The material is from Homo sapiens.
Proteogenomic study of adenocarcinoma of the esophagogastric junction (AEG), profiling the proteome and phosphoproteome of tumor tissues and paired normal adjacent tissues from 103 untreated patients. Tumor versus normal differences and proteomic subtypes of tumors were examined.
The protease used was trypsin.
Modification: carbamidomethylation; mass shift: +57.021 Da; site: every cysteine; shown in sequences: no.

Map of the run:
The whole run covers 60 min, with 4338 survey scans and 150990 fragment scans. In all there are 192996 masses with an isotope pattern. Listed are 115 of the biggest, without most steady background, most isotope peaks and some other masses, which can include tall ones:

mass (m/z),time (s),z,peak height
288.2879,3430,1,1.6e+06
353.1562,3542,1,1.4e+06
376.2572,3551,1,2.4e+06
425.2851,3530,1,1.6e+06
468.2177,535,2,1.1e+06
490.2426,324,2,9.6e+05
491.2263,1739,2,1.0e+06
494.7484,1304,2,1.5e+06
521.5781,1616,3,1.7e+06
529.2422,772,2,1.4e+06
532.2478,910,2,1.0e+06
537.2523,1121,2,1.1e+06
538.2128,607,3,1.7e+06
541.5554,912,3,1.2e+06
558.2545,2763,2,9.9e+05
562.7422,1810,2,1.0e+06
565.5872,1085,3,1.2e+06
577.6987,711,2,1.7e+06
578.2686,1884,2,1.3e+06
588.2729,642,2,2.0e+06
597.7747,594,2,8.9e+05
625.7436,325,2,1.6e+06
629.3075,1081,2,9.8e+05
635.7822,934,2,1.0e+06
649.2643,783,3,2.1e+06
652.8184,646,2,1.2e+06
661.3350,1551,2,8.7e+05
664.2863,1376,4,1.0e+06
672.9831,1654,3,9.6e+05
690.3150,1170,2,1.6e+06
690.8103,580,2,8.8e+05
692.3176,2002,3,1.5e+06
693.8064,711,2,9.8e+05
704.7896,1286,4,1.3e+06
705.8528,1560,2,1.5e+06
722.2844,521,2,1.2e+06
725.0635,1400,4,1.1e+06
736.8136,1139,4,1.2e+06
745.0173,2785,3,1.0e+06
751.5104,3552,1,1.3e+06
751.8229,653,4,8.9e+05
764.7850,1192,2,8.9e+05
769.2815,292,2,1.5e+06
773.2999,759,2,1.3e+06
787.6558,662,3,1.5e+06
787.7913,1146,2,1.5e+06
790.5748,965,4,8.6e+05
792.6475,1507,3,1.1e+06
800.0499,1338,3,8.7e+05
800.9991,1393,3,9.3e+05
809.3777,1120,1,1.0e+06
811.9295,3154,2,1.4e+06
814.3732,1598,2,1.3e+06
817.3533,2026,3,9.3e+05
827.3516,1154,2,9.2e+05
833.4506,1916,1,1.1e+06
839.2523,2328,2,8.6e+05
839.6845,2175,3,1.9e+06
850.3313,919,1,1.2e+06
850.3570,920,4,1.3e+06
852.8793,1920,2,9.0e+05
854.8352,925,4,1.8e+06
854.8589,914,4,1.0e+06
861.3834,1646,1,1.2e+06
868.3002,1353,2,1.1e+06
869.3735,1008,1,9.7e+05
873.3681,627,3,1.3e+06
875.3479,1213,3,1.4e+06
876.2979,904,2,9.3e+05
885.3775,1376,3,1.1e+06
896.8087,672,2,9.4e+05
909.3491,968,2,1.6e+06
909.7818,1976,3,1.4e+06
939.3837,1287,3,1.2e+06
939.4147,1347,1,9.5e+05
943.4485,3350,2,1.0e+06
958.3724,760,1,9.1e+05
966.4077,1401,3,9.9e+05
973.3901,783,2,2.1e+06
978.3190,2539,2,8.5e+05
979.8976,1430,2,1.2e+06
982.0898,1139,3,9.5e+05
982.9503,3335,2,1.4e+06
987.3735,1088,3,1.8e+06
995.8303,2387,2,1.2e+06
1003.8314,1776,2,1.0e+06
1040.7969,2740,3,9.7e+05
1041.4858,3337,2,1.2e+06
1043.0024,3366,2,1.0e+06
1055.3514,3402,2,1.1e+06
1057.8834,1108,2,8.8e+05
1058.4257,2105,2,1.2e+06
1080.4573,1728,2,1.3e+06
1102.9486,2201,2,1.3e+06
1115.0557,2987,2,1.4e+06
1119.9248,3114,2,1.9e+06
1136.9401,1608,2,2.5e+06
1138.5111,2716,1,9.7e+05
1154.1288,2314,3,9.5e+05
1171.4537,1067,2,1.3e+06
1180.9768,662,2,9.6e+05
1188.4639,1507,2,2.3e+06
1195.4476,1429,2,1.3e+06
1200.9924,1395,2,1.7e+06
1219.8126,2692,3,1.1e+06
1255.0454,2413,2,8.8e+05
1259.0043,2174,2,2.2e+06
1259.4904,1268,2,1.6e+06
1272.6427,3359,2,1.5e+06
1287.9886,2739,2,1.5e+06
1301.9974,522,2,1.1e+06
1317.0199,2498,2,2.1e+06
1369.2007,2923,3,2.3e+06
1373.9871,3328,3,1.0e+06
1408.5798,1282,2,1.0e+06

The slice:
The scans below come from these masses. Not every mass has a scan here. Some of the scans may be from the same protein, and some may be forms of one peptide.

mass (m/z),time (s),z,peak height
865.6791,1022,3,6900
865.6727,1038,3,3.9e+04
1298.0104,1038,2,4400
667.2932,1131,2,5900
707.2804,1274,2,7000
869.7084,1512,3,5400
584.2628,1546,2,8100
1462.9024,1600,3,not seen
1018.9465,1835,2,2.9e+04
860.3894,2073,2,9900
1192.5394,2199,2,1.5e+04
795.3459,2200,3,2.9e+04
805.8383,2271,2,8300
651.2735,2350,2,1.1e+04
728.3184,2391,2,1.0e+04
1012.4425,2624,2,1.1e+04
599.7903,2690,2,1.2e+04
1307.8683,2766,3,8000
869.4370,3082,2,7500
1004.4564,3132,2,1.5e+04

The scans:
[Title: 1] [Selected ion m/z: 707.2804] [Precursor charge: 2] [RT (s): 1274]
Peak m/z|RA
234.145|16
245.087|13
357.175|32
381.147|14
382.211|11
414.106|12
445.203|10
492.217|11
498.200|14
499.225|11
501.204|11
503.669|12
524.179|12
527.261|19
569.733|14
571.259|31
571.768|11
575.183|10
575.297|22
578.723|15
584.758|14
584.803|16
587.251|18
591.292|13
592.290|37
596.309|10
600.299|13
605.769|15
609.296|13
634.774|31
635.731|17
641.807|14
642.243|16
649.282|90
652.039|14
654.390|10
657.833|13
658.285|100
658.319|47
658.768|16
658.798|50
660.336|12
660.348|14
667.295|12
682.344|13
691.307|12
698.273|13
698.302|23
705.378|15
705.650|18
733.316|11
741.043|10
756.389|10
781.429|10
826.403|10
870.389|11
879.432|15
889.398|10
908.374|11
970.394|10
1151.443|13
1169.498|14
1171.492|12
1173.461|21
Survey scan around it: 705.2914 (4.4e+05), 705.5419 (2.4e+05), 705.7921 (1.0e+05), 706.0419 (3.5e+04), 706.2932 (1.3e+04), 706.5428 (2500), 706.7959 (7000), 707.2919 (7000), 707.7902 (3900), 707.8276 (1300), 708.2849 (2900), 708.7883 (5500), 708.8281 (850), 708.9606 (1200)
Matched peaks: 234.15 y2+, 592.29 y5+, 705.38 y6+, 571.26 y10-H3PO4++, 357.18 b4-H3PO4+, 524.18 b5-H3PO4+, 658.29 prec-H3PO4++, 698.27 prec-H2O++
Rank 1: SSS[Phospho]IS[Phospho]SIDKDSK 0.25; or S[Phospho]SS[Phospho]ISSIDKDSK 0.15; or SSS[Phospho]ISS[Phospho]IDKDSK 0.15; or S[Phospho]S[Phospho]SISSIDKDSK 0.15
These differ only in where the modification sits.
From: Syntaxin-binding protein 5-like (STXBP5L, Q9Y2K9), if the peptide is right

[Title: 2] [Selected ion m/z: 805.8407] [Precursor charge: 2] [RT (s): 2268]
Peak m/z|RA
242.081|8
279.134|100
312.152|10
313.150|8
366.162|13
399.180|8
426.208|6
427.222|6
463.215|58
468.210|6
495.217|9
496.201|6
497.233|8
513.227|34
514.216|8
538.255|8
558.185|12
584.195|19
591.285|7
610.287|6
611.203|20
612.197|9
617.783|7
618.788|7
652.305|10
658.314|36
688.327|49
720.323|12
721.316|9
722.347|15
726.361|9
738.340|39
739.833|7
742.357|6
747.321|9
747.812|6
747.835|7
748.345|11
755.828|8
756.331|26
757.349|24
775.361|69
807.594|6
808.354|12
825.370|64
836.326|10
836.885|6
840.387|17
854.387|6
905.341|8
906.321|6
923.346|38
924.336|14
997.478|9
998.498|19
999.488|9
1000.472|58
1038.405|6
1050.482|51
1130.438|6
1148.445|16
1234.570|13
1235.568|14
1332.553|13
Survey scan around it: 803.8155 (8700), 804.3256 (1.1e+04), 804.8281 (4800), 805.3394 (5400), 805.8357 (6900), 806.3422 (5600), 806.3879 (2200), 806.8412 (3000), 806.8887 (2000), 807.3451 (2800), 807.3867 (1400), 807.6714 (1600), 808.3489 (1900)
Matched peaks: 279.13 y2+, 366.16 y3+, 463.22 y4+, 591.29 y5+, 688.33 y6+, 775.36 y7+, 1000.47 y9+, 611.20 b5+, 836.33 b7+, 923.35 b8+, 1148.45 b10+, 1332.55 b12+, 757.35 y7-H2O+, 312.15 b3-H2O+, 399.18 b4-H3PO4+, 513.23 b5-H3PO4+, 610.29 b6-H3PO4+, 738.34 b7-H3PO4+, 825.37 b8-H3PO4+, 905.34 b8-H2O+, 906.32 b8-NH3+, 1050.48 b10-H3PO4+, 1130.44 b10-H2O+, 1234.57 b12-H3PO4+, 313.15 int(PQS), 1235.57 b12-H3PO4+ 13C
Rank 1: DTLS[Phospho]NPQSPQPSPY 0.75; or DT[Phospho]LSNPQSPQPSPY 0.20
These differ only in where the modification sits.
From: E3 ubiquitin-protein ligase NEDD4-like (NEDD4L, Q96PU5)

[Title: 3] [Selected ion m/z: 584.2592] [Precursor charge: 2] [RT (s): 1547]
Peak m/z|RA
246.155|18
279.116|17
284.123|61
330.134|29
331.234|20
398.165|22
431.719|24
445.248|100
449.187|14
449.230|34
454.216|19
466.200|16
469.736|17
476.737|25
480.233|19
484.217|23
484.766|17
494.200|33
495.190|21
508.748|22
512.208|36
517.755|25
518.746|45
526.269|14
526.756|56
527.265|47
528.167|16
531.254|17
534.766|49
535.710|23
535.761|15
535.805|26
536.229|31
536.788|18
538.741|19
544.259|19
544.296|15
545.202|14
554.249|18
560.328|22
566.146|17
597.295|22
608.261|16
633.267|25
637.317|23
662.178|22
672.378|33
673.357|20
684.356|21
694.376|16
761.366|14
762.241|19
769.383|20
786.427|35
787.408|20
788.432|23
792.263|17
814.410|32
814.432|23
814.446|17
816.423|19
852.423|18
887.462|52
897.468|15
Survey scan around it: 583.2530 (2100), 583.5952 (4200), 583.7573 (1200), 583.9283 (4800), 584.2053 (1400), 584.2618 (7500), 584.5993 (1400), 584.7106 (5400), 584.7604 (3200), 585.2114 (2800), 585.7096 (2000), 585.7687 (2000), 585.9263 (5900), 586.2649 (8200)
Matched peaks: 246.16 y2+, 445.25 y4+, 672.38 y6+, 786.43 y7+, 887.46 y8+, 769.38 y7-NH3+, 284.12 b3-H3PO4+, 398.17 b4-H3PO4+, 512.21 b5-H3PO4+
Rank 1: [Acetyl]-S[Phospho]ATNNIAQAR 0.98
From: Guanine nucleotide-binding protein G(I)/G(S)/G(O) subunit gamma-7 (GNG7, O60262)

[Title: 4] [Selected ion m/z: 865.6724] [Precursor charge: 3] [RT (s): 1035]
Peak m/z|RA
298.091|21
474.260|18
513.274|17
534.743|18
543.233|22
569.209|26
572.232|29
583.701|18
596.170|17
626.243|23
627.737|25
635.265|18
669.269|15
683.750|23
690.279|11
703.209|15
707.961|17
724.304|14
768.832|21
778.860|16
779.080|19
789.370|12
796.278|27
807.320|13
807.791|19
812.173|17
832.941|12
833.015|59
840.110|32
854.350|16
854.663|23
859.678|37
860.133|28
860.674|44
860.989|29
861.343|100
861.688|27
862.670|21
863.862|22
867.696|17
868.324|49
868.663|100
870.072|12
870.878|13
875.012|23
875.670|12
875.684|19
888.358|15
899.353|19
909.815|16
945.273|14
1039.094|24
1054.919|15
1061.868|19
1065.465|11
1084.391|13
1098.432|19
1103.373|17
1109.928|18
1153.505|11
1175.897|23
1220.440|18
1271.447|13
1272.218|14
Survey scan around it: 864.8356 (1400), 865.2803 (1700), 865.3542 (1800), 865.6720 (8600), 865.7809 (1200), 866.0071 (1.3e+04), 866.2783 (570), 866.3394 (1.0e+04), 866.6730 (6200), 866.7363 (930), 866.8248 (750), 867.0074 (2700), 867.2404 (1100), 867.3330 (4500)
Matched peaks: 474.26 y4+, 626.24 y10++, 683.75 y11++, 513.27 b5+, 1153.51 y10-H3PO4+, 796.28 b14-NH3++, 863.86 b16-H3PO4++, 833.02 prec-H3PO4+++, 859.68 prec-H2O+++
Rank 1: RPSTAVDEEDEDS[Phospho]PSECHTPEK 0.30; or RPSTAVDEEDEDSPS[Phospho]ECHTPEK 0.20; or RPSTAVDEEDEDSPSECHT[Phospho]PEK 0.10
These differ only in where the modification sits.
From: Apoptosis-resistant E3 ubiquitin protein ligase 1 (AREL1, O15033), if the peptide is right

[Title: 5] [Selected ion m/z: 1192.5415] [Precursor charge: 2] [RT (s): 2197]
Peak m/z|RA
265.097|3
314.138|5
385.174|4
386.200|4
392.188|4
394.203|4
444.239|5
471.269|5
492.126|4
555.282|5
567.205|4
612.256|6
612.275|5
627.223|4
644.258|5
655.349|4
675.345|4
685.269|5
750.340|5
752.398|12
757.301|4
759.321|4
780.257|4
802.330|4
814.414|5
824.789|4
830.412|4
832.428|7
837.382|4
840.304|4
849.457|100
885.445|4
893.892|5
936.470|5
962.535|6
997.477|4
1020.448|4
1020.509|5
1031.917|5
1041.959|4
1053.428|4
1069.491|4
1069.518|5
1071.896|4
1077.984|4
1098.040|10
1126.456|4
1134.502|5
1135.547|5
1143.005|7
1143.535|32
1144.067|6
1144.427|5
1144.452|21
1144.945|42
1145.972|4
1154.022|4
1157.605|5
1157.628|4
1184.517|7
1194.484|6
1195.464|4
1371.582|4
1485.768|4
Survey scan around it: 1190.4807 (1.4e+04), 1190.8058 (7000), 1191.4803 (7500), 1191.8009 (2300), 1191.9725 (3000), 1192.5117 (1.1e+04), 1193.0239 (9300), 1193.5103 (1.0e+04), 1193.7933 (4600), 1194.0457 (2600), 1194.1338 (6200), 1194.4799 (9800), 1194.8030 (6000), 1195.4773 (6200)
Matched peaks: 471.27 y5+, 655.35 y7+, 752.40 y8+, 849.46 y9+, 962.54 y10+, 885.45 y18++, 832.43 y9-NH3+, 1020.51 y21-NH3++, 802.33 b8-H3PO4+, 1143.54 prec-H3PO4++
Rank 1: S[Phospho]CSVTDAVAEQGHLPPPSAPAGR 0.85
From: E3 ubiquitin-protein ligase NEDD4-like (NEDD4L, Q96PU5)

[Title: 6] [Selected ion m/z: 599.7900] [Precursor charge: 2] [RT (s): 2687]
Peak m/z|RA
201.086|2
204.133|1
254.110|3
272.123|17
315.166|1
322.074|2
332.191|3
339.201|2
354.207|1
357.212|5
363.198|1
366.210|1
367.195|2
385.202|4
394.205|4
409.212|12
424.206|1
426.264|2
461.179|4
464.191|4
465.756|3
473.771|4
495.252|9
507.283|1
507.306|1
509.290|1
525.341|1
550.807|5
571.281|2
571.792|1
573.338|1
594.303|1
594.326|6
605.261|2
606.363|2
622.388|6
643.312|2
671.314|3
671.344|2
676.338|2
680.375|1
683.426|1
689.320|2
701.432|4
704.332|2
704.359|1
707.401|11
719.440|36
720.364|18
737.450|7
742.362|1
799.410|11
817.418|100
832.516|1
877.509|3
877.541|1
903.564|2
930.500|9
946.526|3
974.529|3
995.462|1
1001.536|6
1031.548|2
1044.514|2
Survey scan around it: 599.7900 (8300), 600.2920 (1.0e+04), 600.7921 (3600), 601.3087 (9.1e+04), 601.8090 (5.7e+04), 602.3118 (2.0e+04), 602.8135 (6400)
Matched peaks: 204.13 y2+, 332.19 y3+, 495.25 y4+, 594.33 y5+, 707.40 y6+, 354.21 y6++, 877.51 y8+, 1044.51 y9+, 571.28 y10++, 322.07 b3+, 605.26 b6+, 704.33 b7+, 995.46 b9+, 315.17 y3-NH3+, 946.53 y9-H3PO4+, 473.77 y9-H3PO4++, 394.21 b5-H3PO4+, 507.28 b6-H3PO4+, 606.36 b7-H3PO4+, 676.34 a7+, 550.81 prec-H3PO4++
Rank 1: GPS[Phospho]GLLVYQGK 0.99
From: NADH-cytochrome b5 reductase 3 (CYB5R3, P00387)

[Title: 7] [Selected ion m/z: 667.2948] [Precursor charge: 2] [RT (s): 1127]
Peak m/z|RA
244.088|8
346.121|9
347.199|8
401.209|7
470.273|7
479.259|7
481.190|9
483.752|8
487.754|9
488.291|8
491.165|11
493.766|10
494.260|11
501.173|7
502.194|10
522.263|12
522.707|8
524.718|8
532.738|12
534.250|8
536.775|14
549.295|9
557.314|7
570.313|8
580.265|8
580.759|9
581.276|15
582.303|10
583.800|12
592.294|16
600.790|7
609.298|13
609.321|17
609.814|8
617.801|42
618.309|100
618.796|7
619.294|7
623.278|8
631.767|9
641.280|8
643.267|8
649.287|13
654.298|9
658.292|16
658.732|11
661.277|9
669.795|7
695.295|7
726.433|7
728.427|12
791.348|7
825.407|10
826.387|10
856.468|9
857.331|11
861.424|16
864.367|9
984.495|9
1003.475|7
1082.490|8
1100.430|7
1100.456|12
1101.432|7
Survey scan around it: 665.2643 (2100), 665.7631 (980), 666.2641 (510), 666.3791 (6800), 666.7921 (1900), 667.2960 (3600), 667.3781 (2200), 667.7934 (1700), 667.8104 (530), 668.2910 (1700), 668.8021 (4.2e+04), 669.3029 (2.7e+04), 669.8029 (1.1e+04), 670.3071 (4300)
Matched peaks: 592.29 y5+, 580.27 y10++, 857.33 b8+, 1100.46 b10+, 861.42 y8-H3PO4+, 487.75 y9-H3PO4++, 618.31 prec-H3PO4++, 658.29 prec-H2O++
Rank 1: SSSIS[Phospho]SIDKDSK 0.40; or SSSISS[Phospho]IDKDSK 0.40; or S[Phospho]SSISSIDKDSK 0.10
These differ only in where the modification sits.
From: Syntaxin-binding protein 5-like (STXBP5L, Q9Y2K9)

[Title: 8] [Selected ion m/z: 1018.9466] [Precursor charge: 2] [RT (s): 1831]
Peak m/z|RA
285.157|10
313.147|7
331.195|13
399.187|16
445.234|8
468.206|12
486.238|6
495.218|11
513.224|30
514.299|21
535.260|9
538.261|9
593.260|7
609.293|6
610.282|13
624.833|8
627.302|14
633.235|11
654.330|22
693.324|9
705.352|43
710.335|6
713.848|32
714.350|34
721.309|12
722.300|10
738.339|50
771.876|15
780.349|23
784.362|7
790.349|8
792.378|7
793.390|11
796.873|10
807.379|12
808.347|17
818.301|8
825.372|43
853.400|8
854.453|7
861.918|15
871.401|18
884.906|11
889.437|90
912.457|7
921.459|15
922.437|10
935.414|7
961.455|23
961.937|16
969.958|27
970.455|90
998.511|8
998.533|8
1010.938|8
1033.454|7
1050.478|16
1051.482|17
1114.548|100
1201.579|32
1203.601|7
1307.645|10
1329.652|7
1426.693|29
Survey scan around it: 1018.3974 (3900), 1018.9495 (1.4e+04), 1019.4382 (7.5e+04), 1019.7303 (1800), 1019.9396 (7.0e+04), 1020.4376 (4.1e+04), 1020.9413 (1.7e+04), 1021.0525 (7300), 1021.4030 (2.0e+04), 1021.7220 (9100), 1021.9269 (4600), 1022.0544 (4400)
Matched peaks: 331.20 y3+, 445.23 y4+, 705.35 y6+, 792.38 y7+, 889.44 y8+, 1114.55 y10+, 1201.58 y11+, 1329.65 y12+, 1426.69 y13+, 713.85 y13++, 861.92 y16-H3PO4++, 912.46 y17-H3PO4++, 399.19 b4-H3PO4+, 513.22 b5-H3PO4+, 610.28 b6-H3PO4+, 738.34 b7-H3PO4+, 818.30 b7-H2O+, 825.37 b8-H3PO4+, 922.44 b9-H3PO4+, 1050.48 b10-H3PO4+, 969.96 prec-H3PO4++, 313.15 int(PQS), 538.26 int(PQSPQ), 714.35 y13++ 13C, 1051.48 b10-H3PO4+ 13C
Rank 1: DTLS[Phospho]NPQSPQPSPYNSPK 0.90; or DT[Phospho]LSNPQSPQPSPYNSPK 0.05
These differ only in where the modification sits.
From: E3 ubiquitin-protein ligase NEDD4-like (NEDD4L, Q96PU5)

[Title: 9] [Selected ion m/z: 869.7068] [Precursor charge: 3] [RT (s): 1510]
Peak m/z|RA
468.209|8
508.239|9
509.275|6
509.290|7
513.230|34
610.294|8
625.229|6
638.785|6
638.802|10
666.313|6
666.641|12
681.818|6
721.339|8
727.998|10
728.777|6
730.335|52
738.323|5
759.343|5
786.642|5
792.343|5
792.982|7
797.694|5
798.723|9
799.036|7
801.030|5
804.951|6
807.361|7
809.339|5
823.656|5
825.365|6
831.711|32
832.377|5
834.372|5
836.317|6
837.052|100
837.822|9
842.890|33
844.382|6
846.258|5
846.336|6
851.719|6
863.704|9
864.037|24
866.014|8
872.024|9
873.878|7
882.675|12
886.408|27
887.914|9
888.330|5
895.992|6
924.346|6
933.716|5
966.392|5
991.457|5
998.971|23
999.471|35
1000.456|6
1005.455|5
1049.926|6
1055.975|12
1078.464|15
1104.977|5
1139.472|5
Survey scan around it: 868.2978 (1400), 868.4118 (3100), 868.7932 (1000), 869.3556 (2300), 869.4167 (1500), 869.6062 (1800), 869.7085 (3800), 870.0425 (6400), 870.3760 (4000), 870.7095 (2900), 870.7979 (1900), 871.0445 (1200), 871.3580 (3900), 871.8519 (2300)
Matched peaks: 509.29 y4+, 508.24 y8++, 681.82 y11++, 730.34 y12++, 842.89 y14++, 886.41 y15++, 998.97 y17++, 1055.98 y18++, 1139.47 y19++, 836.32 b7+, 1049.93 b18++, 721.34 y12-H2O++, 834.37 y14-NH3++, 513.23 b5-H3PO4+, 610.29 b6-H3PO4+, 825.37 b8-H3PO4+, 837.05 prec-H3PO4+++, 863.70 prec-H2O+++, 864.04 prec-NH3+++, 999.47 y17++ 13C
Rank 1: DTLS[Phospho]NPQSPQPSPYNS[Phospho]PKPQHK 0.30; or DTLS[Phospho]NPQSPQPSPY[Phospho]NSPKPQHK 0.25; or DTLS[Phospho]NPQSPQPS[Phospho]PYNSPKPQHK 0.10; or DT[Phospho]LSNPQSPQPSPYNS[Phospho]PKPQHK 0.10
These differ only in where the modification sits.
From: E3 ubiquitin-protein ligase NEDD4-like (NEDD4L, Q96PU5), if the peptide is right

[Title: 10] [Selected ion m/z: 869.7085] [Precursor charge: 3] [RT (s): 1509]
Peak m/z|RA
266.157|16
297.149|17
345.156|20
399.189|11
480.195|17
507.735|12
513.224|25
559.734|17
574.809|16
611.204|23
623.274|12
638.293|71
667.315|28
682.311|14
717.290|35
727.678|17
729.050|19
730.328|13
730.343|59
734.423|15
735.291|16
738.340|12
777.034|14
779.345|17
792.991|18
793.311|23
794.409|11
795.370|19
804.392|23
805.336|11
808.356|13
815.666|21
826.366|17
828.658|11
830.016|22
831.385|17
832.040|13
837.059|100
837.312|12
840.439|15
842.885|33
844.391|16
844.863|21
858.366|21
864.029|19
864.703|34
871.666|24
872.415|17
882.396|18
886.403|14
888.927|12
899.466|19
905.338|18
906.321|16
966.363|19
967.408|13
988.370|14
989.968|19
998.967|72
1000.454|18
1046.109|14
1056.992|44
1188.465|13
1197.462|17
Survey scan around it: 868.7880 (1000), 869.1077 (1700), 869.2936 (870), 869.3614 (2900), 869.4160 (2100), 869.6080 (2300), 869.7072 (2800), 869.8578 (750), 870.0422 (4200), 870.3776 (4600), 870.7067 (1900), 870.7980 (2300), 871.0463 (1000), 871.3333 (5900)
Matched peaks: 734.42 y6+, 638.29 y10++, 730.34 y12++, 842.89 y14++, 886.40 y15++, 998.97 y17++, 611.20 b5+, 266.16 y2-H2O+, 989.97 y17-H2O++, 399.19 b4-H3PO4+, 513.22 b5-H3PO4+, 738.34 b7-H3PO4+, 905.34 b8-H2O+, 906.32 b8-NH3+, 837.06 prec-H3PO4+++, 864.03 prec-NH3+++
Rank 1: DTLS[Phospho]NPQSPQPSPY[Phospho]NSPKPQHK 0.35; or DTLS[Phospho]NPQSPQPSPYNS[Phospho]PKPQHK 0.20; or DT[Phospho]LSNPQSPQPSPY[Phospho]NSPKPQHK 0.15; or DT[Phospho]LSNPQSPQPSPYNS[Phospho]PKPQHK 0.10
These differ only in where the modification sits.
From: E3 ubiquitin-protein ligase NEDD4-like (NEDD4L, Q96PU5)

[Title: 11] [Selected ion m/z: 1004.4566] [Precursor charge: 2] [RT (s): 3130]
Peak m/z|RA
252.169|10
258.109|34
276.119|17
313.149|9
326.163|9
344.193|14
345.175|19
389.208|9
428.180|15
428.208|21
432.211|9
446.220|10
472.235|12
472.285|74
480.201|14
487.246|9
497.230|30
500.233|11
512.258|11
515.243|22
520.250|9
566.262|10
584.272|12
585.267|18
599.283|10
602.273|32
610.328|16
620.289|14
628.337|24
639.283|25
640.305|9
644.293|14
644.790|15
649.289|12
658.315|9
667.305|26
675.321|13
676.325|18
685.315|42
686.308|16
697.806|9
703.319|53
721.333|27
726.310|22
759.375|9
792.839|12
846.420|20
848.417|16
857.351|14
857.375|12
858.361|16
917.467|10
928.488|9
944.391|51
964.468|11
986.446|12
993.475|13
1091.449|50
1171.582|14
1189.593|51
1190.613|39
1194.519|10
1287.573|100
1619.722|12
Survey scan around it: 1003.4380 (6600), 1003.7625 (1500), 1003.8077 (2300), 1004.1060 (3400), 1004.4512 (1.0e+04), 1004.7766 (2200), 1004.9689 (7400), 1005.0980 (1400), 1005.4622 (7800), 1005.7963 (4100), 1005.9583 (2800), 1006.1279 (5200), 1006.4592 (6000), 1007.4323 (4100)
Matched peaks: 472.29 y4+, 639.28 y5+, 726.31 y6+, 857.35 y7+, 944.39 y8+, 1091.45 y9+, 1287.57 y11+, 644.29 y11++, 1619.72 y15+, 276.12 b3+, 389.21 b4+, 446.22 b5+, 620.29 b7+, 721.33 b8+, 917.47 b10+, 628.34 y6-H3PO4+, 759.38 y7-H3PO4+, 846.42 y8-H3PO4+, 993.48 y9-H3PO4+, 1189.59 y11-H3PO4+, 686.31 y12-NH3++, 258.11 b3-H2O+, 428.21 b5-H2O+, 515.24 b6-H2O+, 602.27 b7-H2O+, 703.32 b8-H2O+, 344.19 int(PVF), 345.18 int(SLGS), 644.79 y11++ 13C
Rank 1: STSLGSSTPVFSMSS[Phospho]PISR 0.95
From: Adhesion G protein-coupled receptor F5 (ADGRF5, Q8IZF2)

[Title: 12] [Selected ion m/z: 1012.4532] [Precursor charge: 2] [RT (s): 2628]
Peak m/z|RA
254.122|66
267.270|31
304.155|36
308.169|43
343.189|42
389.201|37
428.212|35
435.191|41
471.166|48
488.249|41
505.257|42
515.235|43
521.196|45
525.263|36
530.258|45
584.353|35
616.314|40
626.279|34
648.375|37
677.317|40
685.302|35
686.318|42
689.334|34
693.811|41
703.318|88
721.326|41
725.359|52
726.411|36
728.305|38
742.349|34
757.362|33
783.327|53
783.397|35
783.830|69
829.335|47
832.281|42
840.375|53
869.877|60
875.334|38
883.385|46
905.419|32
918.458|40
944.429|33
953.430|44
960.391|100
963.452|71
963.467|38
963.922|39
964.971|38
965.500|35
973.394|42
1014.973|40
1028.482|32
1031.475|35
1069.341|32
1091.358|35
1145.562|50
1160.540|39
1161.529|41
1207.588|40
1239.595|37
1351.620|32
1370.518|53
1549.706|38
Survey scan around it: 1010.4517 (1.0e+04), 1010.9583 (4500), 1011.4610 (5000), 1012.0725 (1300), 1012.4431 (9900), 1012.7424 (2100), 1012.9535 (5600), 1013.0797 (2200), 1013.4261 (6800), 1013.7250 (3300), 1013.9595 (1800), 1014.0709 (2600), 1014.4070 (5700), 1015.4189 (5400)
Matched peaks: 960.39 y8+, 389.20 b4+, 721.33 b8+, 693.81 y12-H2O++, 428.21 b5-H2O+, 703.32 b8-H2O+, 963.47 prec-H3PO4++
Rank 1: STSLGSSTPVFSM[Oxidation]SS[Phospho]PISR 0.30; or STSLGSSTPVFSM[Oxidation]SSPIS[Phospho]R 0.15; or STSLGSSTPVFSM[Oxidation]S[Phospho]SPISR 0.10
These differ only in where the modification sits.
From: Adhesion G protein-coupled receptor F5 (ADGRF5, Q8IZF2), if the peptide is right

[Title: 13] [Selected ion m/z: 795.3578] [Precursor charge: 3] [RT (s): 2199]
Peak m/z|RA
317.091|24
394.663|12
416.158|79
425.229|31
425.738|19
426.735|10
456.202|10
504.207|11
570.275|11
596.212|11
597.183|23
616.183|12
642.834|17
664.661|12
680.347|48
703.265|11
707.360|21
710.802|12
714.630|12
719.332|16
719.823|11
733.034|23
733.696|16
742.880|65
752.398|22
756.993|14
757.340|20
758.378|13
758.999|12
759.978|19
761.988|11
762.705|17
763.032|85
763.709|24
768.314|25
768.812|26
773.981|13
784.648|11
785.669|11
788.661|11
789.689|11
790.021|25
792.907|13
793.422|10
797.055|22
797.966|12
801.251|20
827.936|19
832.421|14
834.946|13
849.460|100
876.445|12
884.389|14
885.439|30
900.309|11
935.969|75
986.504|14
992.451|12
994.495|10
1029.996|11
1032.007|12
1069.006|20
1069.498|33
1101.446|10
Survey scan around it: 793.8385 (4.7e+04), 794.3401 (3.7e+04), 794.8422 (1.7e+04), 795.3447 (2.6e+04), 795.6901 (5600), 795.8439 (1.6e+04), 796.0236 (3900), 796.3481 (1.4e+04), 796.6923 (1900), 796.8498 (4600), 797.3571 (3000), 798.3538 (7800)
Same neutral mass as scan 5, in a different charge state and at about the same time. A modification may sit on another residue here, which would move the fragments between the two sites. Shared peaks include scan 5's y8+, y9+ and y18++.
Matched peaks: 752.40 y8+, 849.46 y9+, 425.23 y9++, 642.83 y13++, 707.36 y14++, 742.88 y15++, 827.94 y17++, 885.44 y18++, 935.97 y19++, 1069.01 y21++, 801.25 b7+, 900.31 b8+, 768.31 b14++, 832.42 y9-NH3+, 876.45 y18-H2O++, 317.09 b3-H3PO4+, 416.16 b4-H3PO4+, 597.18 b5-H2O+, 703.27 b7-H3PO4+, 719.33 b14-H3PO4++, 992.45 b20-H3PO4++, 762.71 prec-H3PO4+++, 789.69 prec-NH3+++, 768.81 b14++ 13C, 790.02 prec-NH3+++ 13C, 1069.50 y21++ 13C
Rank 1: SCS[Phospho]VTDAVAEQGHLPPPSAPAGR 0.50; or S[Phospho]CSVTDAVAEQGHLPPPSAPAGR 0.50
These differ only in where the modification sits.
From: E3 ubiquitin-protein ligase NEDD4-like (NEDD4L, Q96PU5)

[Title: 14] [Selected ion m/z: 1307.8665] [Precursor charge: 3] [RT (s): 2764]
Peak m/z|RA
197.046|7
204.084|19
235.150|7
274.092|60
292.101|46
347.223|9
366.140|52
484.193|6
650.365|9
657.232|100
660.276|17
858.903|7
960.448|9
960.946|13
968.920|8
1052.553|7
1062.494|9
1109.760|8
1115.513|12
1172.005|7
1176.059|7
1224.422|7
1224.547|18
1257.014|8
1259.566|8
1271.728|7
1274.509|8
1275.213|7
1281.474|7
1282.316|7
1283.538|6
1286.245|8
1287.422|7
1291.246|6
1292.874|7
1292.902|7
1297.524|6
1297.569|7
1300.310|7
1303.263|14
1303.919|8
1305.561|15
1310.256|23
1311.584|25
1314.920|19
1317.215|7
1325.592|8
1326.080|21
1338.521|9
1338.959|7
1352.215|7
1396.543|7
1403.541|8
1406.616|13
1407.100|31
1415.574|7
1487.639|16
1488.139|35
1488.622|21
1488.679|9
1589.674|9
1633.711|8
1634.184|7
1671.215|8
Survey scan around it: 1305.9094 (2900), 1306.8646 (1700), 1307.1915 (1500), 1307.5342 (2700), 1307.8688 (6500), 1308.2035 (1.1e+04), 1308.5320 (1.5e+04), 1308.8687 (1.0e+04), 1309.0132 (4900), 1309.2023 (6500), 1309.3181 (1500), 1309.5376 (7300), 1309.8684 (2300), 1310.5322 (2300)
Matched peaks: none
Rank 1: none found

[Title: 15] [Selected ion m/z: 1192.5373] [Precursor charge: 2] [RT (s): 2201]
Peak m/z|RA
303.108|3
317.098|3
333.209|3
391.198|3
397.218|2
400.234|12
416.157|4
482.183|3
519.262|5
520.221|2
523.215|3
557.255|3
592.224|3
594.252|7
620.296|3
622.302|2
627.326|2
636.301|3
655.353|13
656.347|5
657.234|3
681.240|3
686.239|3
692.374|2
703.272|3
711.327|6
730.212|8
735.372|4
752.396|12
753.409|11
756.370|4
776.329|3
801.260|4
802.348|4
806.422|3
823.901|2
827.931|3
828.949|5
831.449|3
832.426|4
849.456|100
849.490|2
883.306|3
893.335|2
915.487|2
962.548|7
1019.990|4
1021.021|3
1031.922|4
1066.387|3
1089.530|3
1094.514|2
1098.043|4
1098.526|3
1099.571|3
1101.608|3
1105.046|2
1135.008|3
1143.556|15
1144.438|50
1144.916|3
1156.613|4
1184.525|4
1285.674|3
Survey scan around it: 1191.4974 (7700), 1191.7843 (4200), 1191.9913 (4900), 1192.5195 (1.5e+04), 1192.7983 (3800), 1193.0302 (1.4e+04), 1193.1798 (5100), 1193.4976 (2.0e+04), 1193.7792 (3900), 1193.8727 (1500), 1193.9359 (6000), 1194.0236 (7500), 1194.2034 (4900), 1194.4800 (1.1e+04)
The same precursor as scan 5 and at about the same time. Recurring here: scan 5's y7+, y8+, y9+ and y10+.
Matched peaks: 400.23 y4+, 655.35 y7+, 752.40 y8+, 849.46 y9+, 962.55 y10+, 1156.61 y12+, 827.93 y17++, 730.21 b6+, 801.26 b7+, 735.37 y8-NH3+, 831.45 y9-H2O+, 832.43 y9-NH3+, 317.10 b3-H3PO4+, 416.16 b4-H3PO4+, 703.27 b7-H3PO4+, 802.35 b8-H3PO4+, 1143.56 prec-H3PO4++
Rank 1: S[Phospho]CSVTDAVAEQGHLPPPSAPAGR 0.75; or SCS[Phospho]VTDAVAEQGHLPPPSAPAGR 0.15; or SCSVT[Phospho]DAVAEQGHLPPPSAPAGR 0.05
These differ only in where the modification sits.
From: E3 ubiquitin-protein ligase NEDD4-like (NEDD4L, Q96PU5)

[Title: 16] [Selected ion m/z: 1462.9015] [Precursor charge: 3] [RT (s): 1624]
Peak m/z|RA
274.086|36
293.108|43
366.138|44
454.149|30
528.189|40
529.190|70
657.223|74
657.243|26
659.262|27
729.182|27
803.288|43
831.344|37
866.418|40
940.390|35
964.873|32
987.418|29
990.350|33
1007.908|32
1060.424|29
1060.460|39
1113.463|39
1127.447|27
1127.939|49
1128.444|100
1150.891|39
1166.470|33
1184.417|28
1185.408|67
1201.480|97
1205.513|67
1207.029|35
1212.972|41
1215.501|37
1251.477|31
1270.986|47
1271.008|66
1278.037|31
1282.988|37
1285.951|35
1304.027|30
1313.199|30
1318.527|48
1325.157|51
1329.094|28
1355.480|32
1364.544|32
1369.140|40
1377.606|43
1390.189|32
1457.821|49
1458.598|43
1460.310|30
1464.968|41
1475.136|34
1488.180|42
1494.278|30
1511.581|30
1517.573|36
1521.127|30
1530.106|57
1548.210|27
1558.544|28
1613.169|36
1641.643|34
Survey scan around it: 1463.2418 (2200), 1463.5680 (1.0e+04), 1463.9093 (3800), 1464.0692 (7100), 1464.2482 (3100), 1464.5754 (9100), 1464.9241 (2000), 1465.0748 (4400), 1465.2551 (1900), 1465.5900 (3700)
Matched peaks: none
Rank 1: unidentified

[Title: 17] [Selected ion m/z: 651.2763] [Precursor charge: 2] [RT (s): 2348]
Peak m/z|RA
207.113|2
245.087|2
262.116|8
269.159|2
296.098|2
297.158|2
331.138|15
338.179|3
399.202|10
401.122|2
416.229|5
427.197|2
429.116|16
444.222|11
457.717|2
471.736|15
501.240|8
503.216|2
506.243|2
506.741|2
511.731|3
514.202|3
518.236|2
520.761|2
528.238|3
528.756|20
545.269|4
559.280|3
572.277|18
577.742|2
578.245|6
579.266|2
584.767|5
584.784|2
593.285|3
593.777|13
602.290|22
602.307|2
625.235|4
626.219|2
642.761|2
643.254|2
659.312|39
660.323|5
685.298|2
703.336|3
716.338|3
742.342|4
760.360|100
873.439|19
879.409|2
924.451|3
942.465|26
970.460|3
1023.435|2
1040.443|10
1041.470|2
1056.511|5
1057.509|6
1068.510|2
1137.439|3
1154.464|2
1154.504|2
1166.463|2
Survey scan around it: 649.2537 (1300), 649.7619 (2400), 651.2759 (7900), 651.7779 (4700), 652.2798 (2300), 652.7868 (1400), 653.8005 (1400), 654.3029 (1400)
Matched peaks: 338.18 y2+, 501.24 y3+, 572.28 y4+, 659.31 y5+, 760.36 y6+, 873.44 y7+, 1040.44 y8+, 1154.46 y9+, 577.74 y9++, 262.12 b2+, 429.12 b3+, 643.25 b5+, 742.34 y6-H2O+, 942.47 y8-H3PO4+, 471.74 y8-H3PO4++, 1056.51 y9-H3PO4+, 1137.44 y9-NH3+, 528.76 y9-H3PO4++, 245.09 b2-NH3+, 331.14 b3-H3PO4+, 444.22 b4-H3PO4+, 545.27 b5-H3PO4+, 625.24 b5-H2O+, 626.22 b5-NH3+, 703.34 b7-H3PO4+, 401.12 a3+, 602.29 prec-H3PO4++, 642.76 prec-NH3++, 1057.51 y9-H3PO4+ 13C
Rank 1: FNS[Phospho]ITSAYYR 0.99
From: Ras-related protein Rab-12 (RAB12, Q6IQ22)

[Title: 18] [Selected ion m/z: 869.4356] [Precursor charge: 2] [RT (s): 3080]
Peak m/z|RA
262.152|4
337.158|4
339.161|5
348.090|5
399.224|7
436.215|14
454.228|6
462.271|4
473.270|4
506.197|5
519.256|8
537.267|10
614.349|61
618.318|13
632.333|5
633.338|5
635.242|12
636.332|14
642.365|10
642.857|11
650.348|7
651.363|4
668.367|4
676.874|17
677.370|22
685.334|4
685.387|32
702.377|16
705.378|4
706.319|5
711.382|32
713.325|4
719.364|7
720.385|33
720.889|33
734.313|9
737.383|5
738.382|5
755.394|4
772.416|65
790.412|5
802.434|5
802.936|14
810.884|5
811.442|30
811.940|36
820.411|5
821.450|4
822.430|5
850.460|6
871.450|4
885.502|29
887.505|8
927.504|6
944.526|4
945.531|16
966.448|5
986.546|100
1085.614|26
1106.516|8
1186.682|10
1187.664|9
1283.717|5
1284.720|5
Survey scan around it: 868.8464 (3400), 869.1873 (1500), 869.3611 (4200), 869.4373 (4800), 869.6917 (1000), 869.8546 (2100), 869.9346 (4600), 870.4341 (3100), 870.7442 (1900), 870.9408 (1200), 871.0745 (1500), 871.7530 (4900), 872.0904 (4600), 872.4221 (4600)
Matched peaks: 614.35 y6+, 685.39 y7+, 772.42 y8+, 885.50 y9+, 986.55 y10+, 1085.61 y11+, 1283.72 y13+, 642.37 y13++, 966.45 b9+, 668.37 y7-NH3+, 676.87 y14-H3PO4++, 720.39 y15-H3PO4++, 454.23 b5-H3PO4+, 635.24 b6-H2O+, 734.31 b7-H2O+, 755.39 b8-H3PO4+, 1106.52 b11-H2O+, 399.22 int(PTVT), 677.37 y14-H3PO4++ 13C, 720.89 y15-H3PO4++ 13C, 1284.72 y13+ 13C
Rank 1: SLSS[Phospho]PTVTLSAPLEGAK 0.95
From: E3 ubiquitin-protein ligase NEDD4-like (NEDD4L, Q96PU5)

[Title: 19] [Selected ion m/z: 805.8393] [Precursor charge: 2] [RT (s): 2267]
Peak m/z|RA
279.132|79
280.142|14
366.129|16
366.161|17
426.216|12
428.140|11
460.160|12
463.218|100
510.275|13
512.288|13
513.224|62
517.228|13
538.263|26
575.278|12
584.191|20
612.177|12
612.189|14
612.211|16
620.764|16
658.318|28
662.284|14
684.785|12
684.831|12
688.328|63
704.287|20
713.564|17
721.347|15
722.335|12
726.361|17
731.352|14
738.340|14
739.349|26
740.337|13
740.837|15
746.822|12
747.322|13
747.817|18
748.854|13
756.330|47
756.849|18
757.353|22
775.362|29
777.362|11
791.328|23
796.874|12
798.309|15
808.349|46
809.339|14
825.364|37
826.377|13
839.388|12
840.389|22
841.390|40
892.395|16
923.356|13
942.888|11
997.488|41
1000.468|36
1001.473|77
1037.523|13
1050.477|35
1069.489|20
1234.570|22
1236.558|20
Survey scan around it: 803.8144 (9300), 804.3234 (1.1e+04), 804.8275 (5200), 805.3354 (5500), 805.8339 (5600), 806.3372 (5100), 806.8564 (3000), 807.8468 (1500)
Against scan 8, this peptide measures about 426.21 Da lighter. Shifted by that mass: scan 8's y6+ to 279.13 (y2+ here), y7+ to 366.16 (y3+ here), y8+ to 463.22 (y4+ here), y10+ to 688.33 (y6+ here), y11+ to 775.36 (y7+ here).
Matched peaks: 279.13 y2+, 366.16 y3+, 463.22 y4+, 688.33 y6+, 775.36 y7+, 1000.47 y9+, 923.36 b8+, 757.35 y7-H2O+, 513.22 b5-H3PO4+, 738.34 b7-H3PO4+, 825.36 b8-H3PO4+, 1050.48 b10-H3PO4+, 1234.57 b12-H3PO4+, 756.85 prec-H3PO4++, 538.26 int(PQSPQ)
Rank 1: DTLS[Phospho]NPQSPQPSPY 0.80; or DT[Phospho]LSNPQSPQPSPY 0.10
These differ only in where the modification sits.
From: E3 ubiquitin-protein ligase NEDD4-like (NEDD4L, Q96PU5)

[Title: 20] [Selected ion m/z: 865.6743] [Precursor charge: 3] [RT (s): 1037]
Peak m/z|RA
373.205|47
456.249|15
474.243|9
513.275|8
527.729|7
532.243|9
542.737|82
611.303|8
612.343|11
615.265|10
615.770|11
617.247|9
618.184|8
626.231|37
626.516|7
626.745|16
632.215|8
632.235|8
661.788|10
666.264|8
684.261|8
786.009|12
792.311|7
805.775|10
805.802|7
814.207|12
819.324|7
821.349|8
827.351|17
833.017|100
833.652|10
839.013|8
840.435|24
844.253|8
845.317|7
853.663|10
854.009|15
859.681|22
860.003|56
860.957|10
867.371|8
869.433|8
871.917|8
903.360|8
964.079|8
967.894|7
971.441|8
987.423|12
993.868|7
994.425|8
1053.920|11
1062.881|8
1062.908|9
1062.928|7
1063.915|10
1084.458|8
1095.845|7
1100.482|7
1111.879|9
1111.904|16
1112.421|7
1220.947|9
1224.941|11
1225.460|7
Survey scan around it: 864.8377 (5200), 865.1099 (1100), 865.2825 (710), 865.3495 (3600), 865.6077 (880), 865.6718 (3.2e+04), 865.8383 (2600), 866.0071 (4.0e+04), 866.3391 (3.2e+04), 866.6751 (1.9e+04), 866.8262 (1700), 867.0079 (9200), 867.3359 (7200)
Matched peaks: 373.21 y3+, 474.24 y4+, 611.30 y5+, 987.42 y8+, 1084.46 y9+, 542.74 y9++, 626.23 y10++, 805.78 y13++, 513.28 b5+, 612.34 b6+, 1100.48 b10+, 615.27 b11++, 1111.90 b19++, 1224.94 b21++, 456.25 y4-H2O+, 1062.93 b19-H3PO4++, 833.02 prec-H3PO4+++, 859.68 prec-H2O+++, 860.00 prec-NH3+++, 615.77 b11++ 13C
Rank 1: RPSTAVDEEDEDS[Phospho]PSECHTPEK 0.98
From: Apoptosis-resistant E3 ubiquitin protein ligase 1 (AREL1, O15033)

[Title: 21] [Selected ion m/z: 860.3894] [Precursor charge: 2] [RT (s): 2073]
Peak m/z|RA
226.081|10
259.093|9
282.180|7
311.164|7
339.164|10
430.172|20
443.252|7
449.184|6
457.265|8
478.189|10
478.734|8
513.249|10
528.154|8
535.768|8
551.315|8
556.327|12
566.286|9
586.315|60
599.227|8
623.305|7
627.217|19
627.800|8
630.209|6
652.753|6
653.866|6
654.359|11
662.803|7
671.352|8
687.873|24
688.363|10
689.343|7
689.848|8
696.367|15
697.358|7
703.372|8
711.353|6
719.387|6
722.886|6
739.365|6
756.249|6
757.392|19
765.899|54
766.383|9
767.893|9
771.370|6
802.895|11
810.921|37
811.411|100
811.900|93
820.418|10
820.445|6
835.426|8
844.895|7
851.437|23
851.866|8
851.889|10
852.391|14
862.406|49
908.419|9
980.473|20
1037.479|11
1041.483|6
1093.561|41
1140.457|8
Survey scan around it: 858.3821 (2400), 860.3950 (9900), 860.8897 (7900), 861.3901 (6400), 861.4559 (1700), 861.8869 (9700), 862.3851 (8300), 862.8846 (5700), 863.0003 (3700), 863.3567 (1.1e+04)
Matched peaks: 586.32 y5+, 851.44 y7+, 980.47 y8+, 1093.56 y9+, 528.15 b4+, 627.22 b5+, 696.37 y6-H2O+, 697.36 y6-NH3+, 687.87 y12-H3PO4++, 767.89 y13-H3PO4++, 430.17 b4-H3PO4+, 771.37 b7-H3PO4+, 908.42 b8-H3PO4+, 599.23 a5+, 811.41 prec-H3PO4++, 851.89 prec-NH3++, 852.39 prec-NH3++ 13C
Rank 1: SCS[Phospho]LVLEHQPDNIK 0.55; or S[Phospho]CSLVLEHQPDNIK 0.40
These differ only in where the modification sits.
From: Peptidyl-prolyl cis-trans isomerase FKBP8 (FKBP8, Q14318)

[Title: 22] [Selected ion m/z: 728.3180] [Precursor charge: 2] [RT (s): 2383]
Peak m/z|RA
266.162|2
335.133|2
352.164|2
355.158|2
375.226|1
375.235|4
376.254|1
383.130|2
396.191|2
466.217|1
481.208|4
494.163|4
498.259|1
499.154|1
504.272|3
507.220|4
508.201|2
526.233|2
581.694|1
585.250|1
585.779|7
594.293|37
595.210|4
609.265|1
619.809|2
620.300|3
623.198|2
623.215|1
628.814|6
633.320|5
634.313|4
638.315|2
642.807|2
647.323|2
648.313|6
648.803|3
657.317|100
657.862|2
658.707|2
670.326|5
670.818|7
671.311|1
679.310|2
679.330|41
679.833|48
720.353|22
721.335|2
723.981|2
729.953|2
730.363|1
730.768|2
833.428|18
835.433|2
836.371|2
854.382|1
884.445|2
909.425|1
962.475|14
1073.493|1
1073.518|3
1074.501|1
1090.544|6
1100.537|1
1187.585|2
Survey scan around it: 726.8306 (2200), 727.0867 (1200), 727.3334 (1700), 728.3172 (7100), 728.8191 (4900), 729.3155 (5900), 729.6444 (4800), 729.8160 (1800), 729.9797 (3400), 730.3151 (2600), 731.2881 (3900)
Matched peaks: 375.24 y3+, 504.27 y4+, 633.32 y5+, 720.35 y6+, 833.43 y7+, 962.48 y8+, 1090.54 y9+, 1187.59 y10+, 594.29 y10++, 494.16 b4+, 623.22 b5+, 352.16 y6-NH3++, 1073.52 y9-NH3+, 585.78 y10-NH3++, 628.81 y11-H3PO4++, 396.19 b4-H3PO4+, 638.32 b6-H3PO4+, 854.38 b8-H3PO4+, 595.21 a5+, 679.33 prec-H3PO4++, 355.16 int(PQE), 679.83 prec-H3PO4++ 13C
Rank 1: TS[Phospho]PQELSEELSR 0.95; or T[Phospho]SPQELSEELSR 0.05
These differ only in where the modification sits.
From: E3 ubiquitin-protein ligase NEDD4-like (NEDD4L, Q96PU5)

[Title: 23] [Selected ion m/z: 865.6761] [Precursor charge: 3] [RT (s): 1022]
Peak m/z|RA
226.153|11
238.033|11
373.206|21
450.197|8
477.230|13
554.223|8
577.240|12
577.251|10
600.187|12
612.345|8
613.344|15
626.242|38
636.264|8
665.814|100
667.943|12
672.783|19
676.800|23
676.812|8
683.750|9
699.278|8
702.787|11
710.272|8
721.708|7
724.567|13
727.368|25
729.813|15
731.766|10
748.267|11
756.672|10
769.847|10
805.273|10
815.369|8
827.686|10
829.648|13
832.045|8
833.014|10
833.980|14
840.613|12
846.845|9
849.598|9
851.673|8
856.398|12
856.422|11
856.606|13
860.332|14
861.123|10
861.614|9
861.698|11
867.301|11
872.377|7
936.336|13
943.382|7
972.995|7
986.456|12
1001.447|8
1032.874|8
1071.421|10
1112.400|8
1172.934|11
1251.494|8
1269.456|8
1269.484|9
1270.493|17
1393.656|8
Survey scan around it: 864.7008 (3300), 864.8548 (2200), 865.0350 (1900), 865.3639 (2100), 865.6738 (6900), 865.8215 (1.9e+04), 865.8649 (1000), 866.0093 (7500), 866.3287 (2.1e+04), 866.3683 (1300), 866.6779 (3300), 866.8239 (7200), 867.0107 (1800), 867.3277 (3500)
Same precursor as scan 20 and at about the same time. A modification may sit on another residue here, which would move the fragments between the two sites. Recurring here: that scan's b6+, y3+ and y10++.
Matched peaks: 373.21 y3+, 554.22 y4+, 1251.49 y10+, 626.24 y10++, 683.75 y11++, 748.27 y12++, 612.35 b6+, 727.37 b7+, 856.42 b8+, 672.78 b12++, 577.25 y10-H3PO4++, 699.28 y12-H3PO4++, 1032.87 y17-H2O++, 833.01 prec-H3PO4+++
Rank 1: RPSTAVDEEDEDSPSECHT[Phospho]PEK 0.80; or RPSTAVDEEDEDS[Phospho]PSECHTPEK 0.05
These differ only in where the modification sits.
From: Apoptosis-resistant E3 ubiquitin protein ligase 1 (AREL1, O15033)

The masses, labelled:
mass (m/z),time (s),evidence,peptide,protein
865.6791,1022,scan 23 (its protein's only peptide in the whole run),RPSTAVDEEDEDSPSECHT[Phospho]PEK (site uncertain),AREL1 (rests on one peptide)
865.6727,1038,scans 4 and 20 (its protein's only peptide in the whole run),RPSTAVDEEDEDS[Phospho]PSECHTPEK,AREL1 (rests on one peptide)
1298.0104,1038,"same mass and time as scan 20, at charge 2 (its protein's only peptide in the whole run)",RPSTAVDEEDEDS[Phospho]PSECHTPEK,AREL1 (rests on one peptide)
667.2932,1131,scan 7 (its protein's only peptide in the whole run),SSSIS[Phospho]SIDKDSK (site uncertain),STXBP5L (rests on one peptide)
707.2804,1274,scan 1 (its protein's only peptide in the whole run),SSS[Phospho]IS[Phospho]SIDKDSK (only a guess),"STXBP5L, if the peptide is right (rests on one peptide)"
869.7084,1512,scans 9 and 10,DTLS[Phospho]NPQSPQPSPY[Phospho]NSPKPQHK (site uncertain),NEDD4L
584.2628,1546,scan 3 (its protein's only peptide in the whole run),[Acetyl]-S[Phospho]ATNNIAQAR,GNG7 (rests on one peptide)
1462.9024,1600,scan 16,unknown,-
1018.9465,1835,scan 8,DTLS[Phospho]NPQSPQPSPYNSPK (site uncertain),NEDD4L
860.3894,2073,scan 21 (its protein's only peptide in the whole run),SCS[Phospho]LVLEHQPDNIK (site uncertain),FKBP8 (rests on one peptide)
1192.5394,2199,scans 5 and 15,S[Phospho]CSVTDAVAEQGHLPPPSAPAGR,NEDD4L
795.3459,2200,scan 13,SCS[Phospho]VTDAVAEQGHLPPPSAPAGR (site uncertain),NEDD4L
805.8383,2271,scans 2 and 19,DTLS[Phospho]NPQSPQPSPY (site uncertain),NEDD4L
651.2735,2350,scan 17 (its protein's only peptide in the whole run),FNS[Phospho]ITSAYYR,RAB12 (rests on one peptide)
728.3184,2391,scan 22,TS[Phospho]PQELSEELSR (site uncertain),NEDD4L
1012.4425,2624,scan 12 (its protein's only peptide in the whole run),STSLGSSTPVFSM[Oxidation]SS[Phospho]PISR (only a guess),"ADGRF5, if the peptide is right (rests on one peptide)"
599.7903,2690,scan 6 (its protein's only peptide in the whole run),GPS[Phospho]GLLVYQGK,CYB5R3 (rests on one peptide)
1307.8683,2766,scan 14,unknown,-
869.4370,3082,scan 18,SLSS[Phospho]PTVTLSAPLEGAK,NEDD4L
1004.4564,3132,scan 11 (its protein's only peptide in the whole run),STSLGSSTPVFSMSS[Phospho]PISR,ADGRF5 (rests on one peptide)

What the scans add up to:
- Scans 2, 5, 8, 10, 13, 15, 18, 19 and 22: 6 peptides of E3 ubiquitin-protein ligase NEDD4-like (NEDD4L, Q96PU5). These scans cover residues 302-313, 340-362, 446-462 and 472-493 of its 975 residues. Scan 9 may belong here too.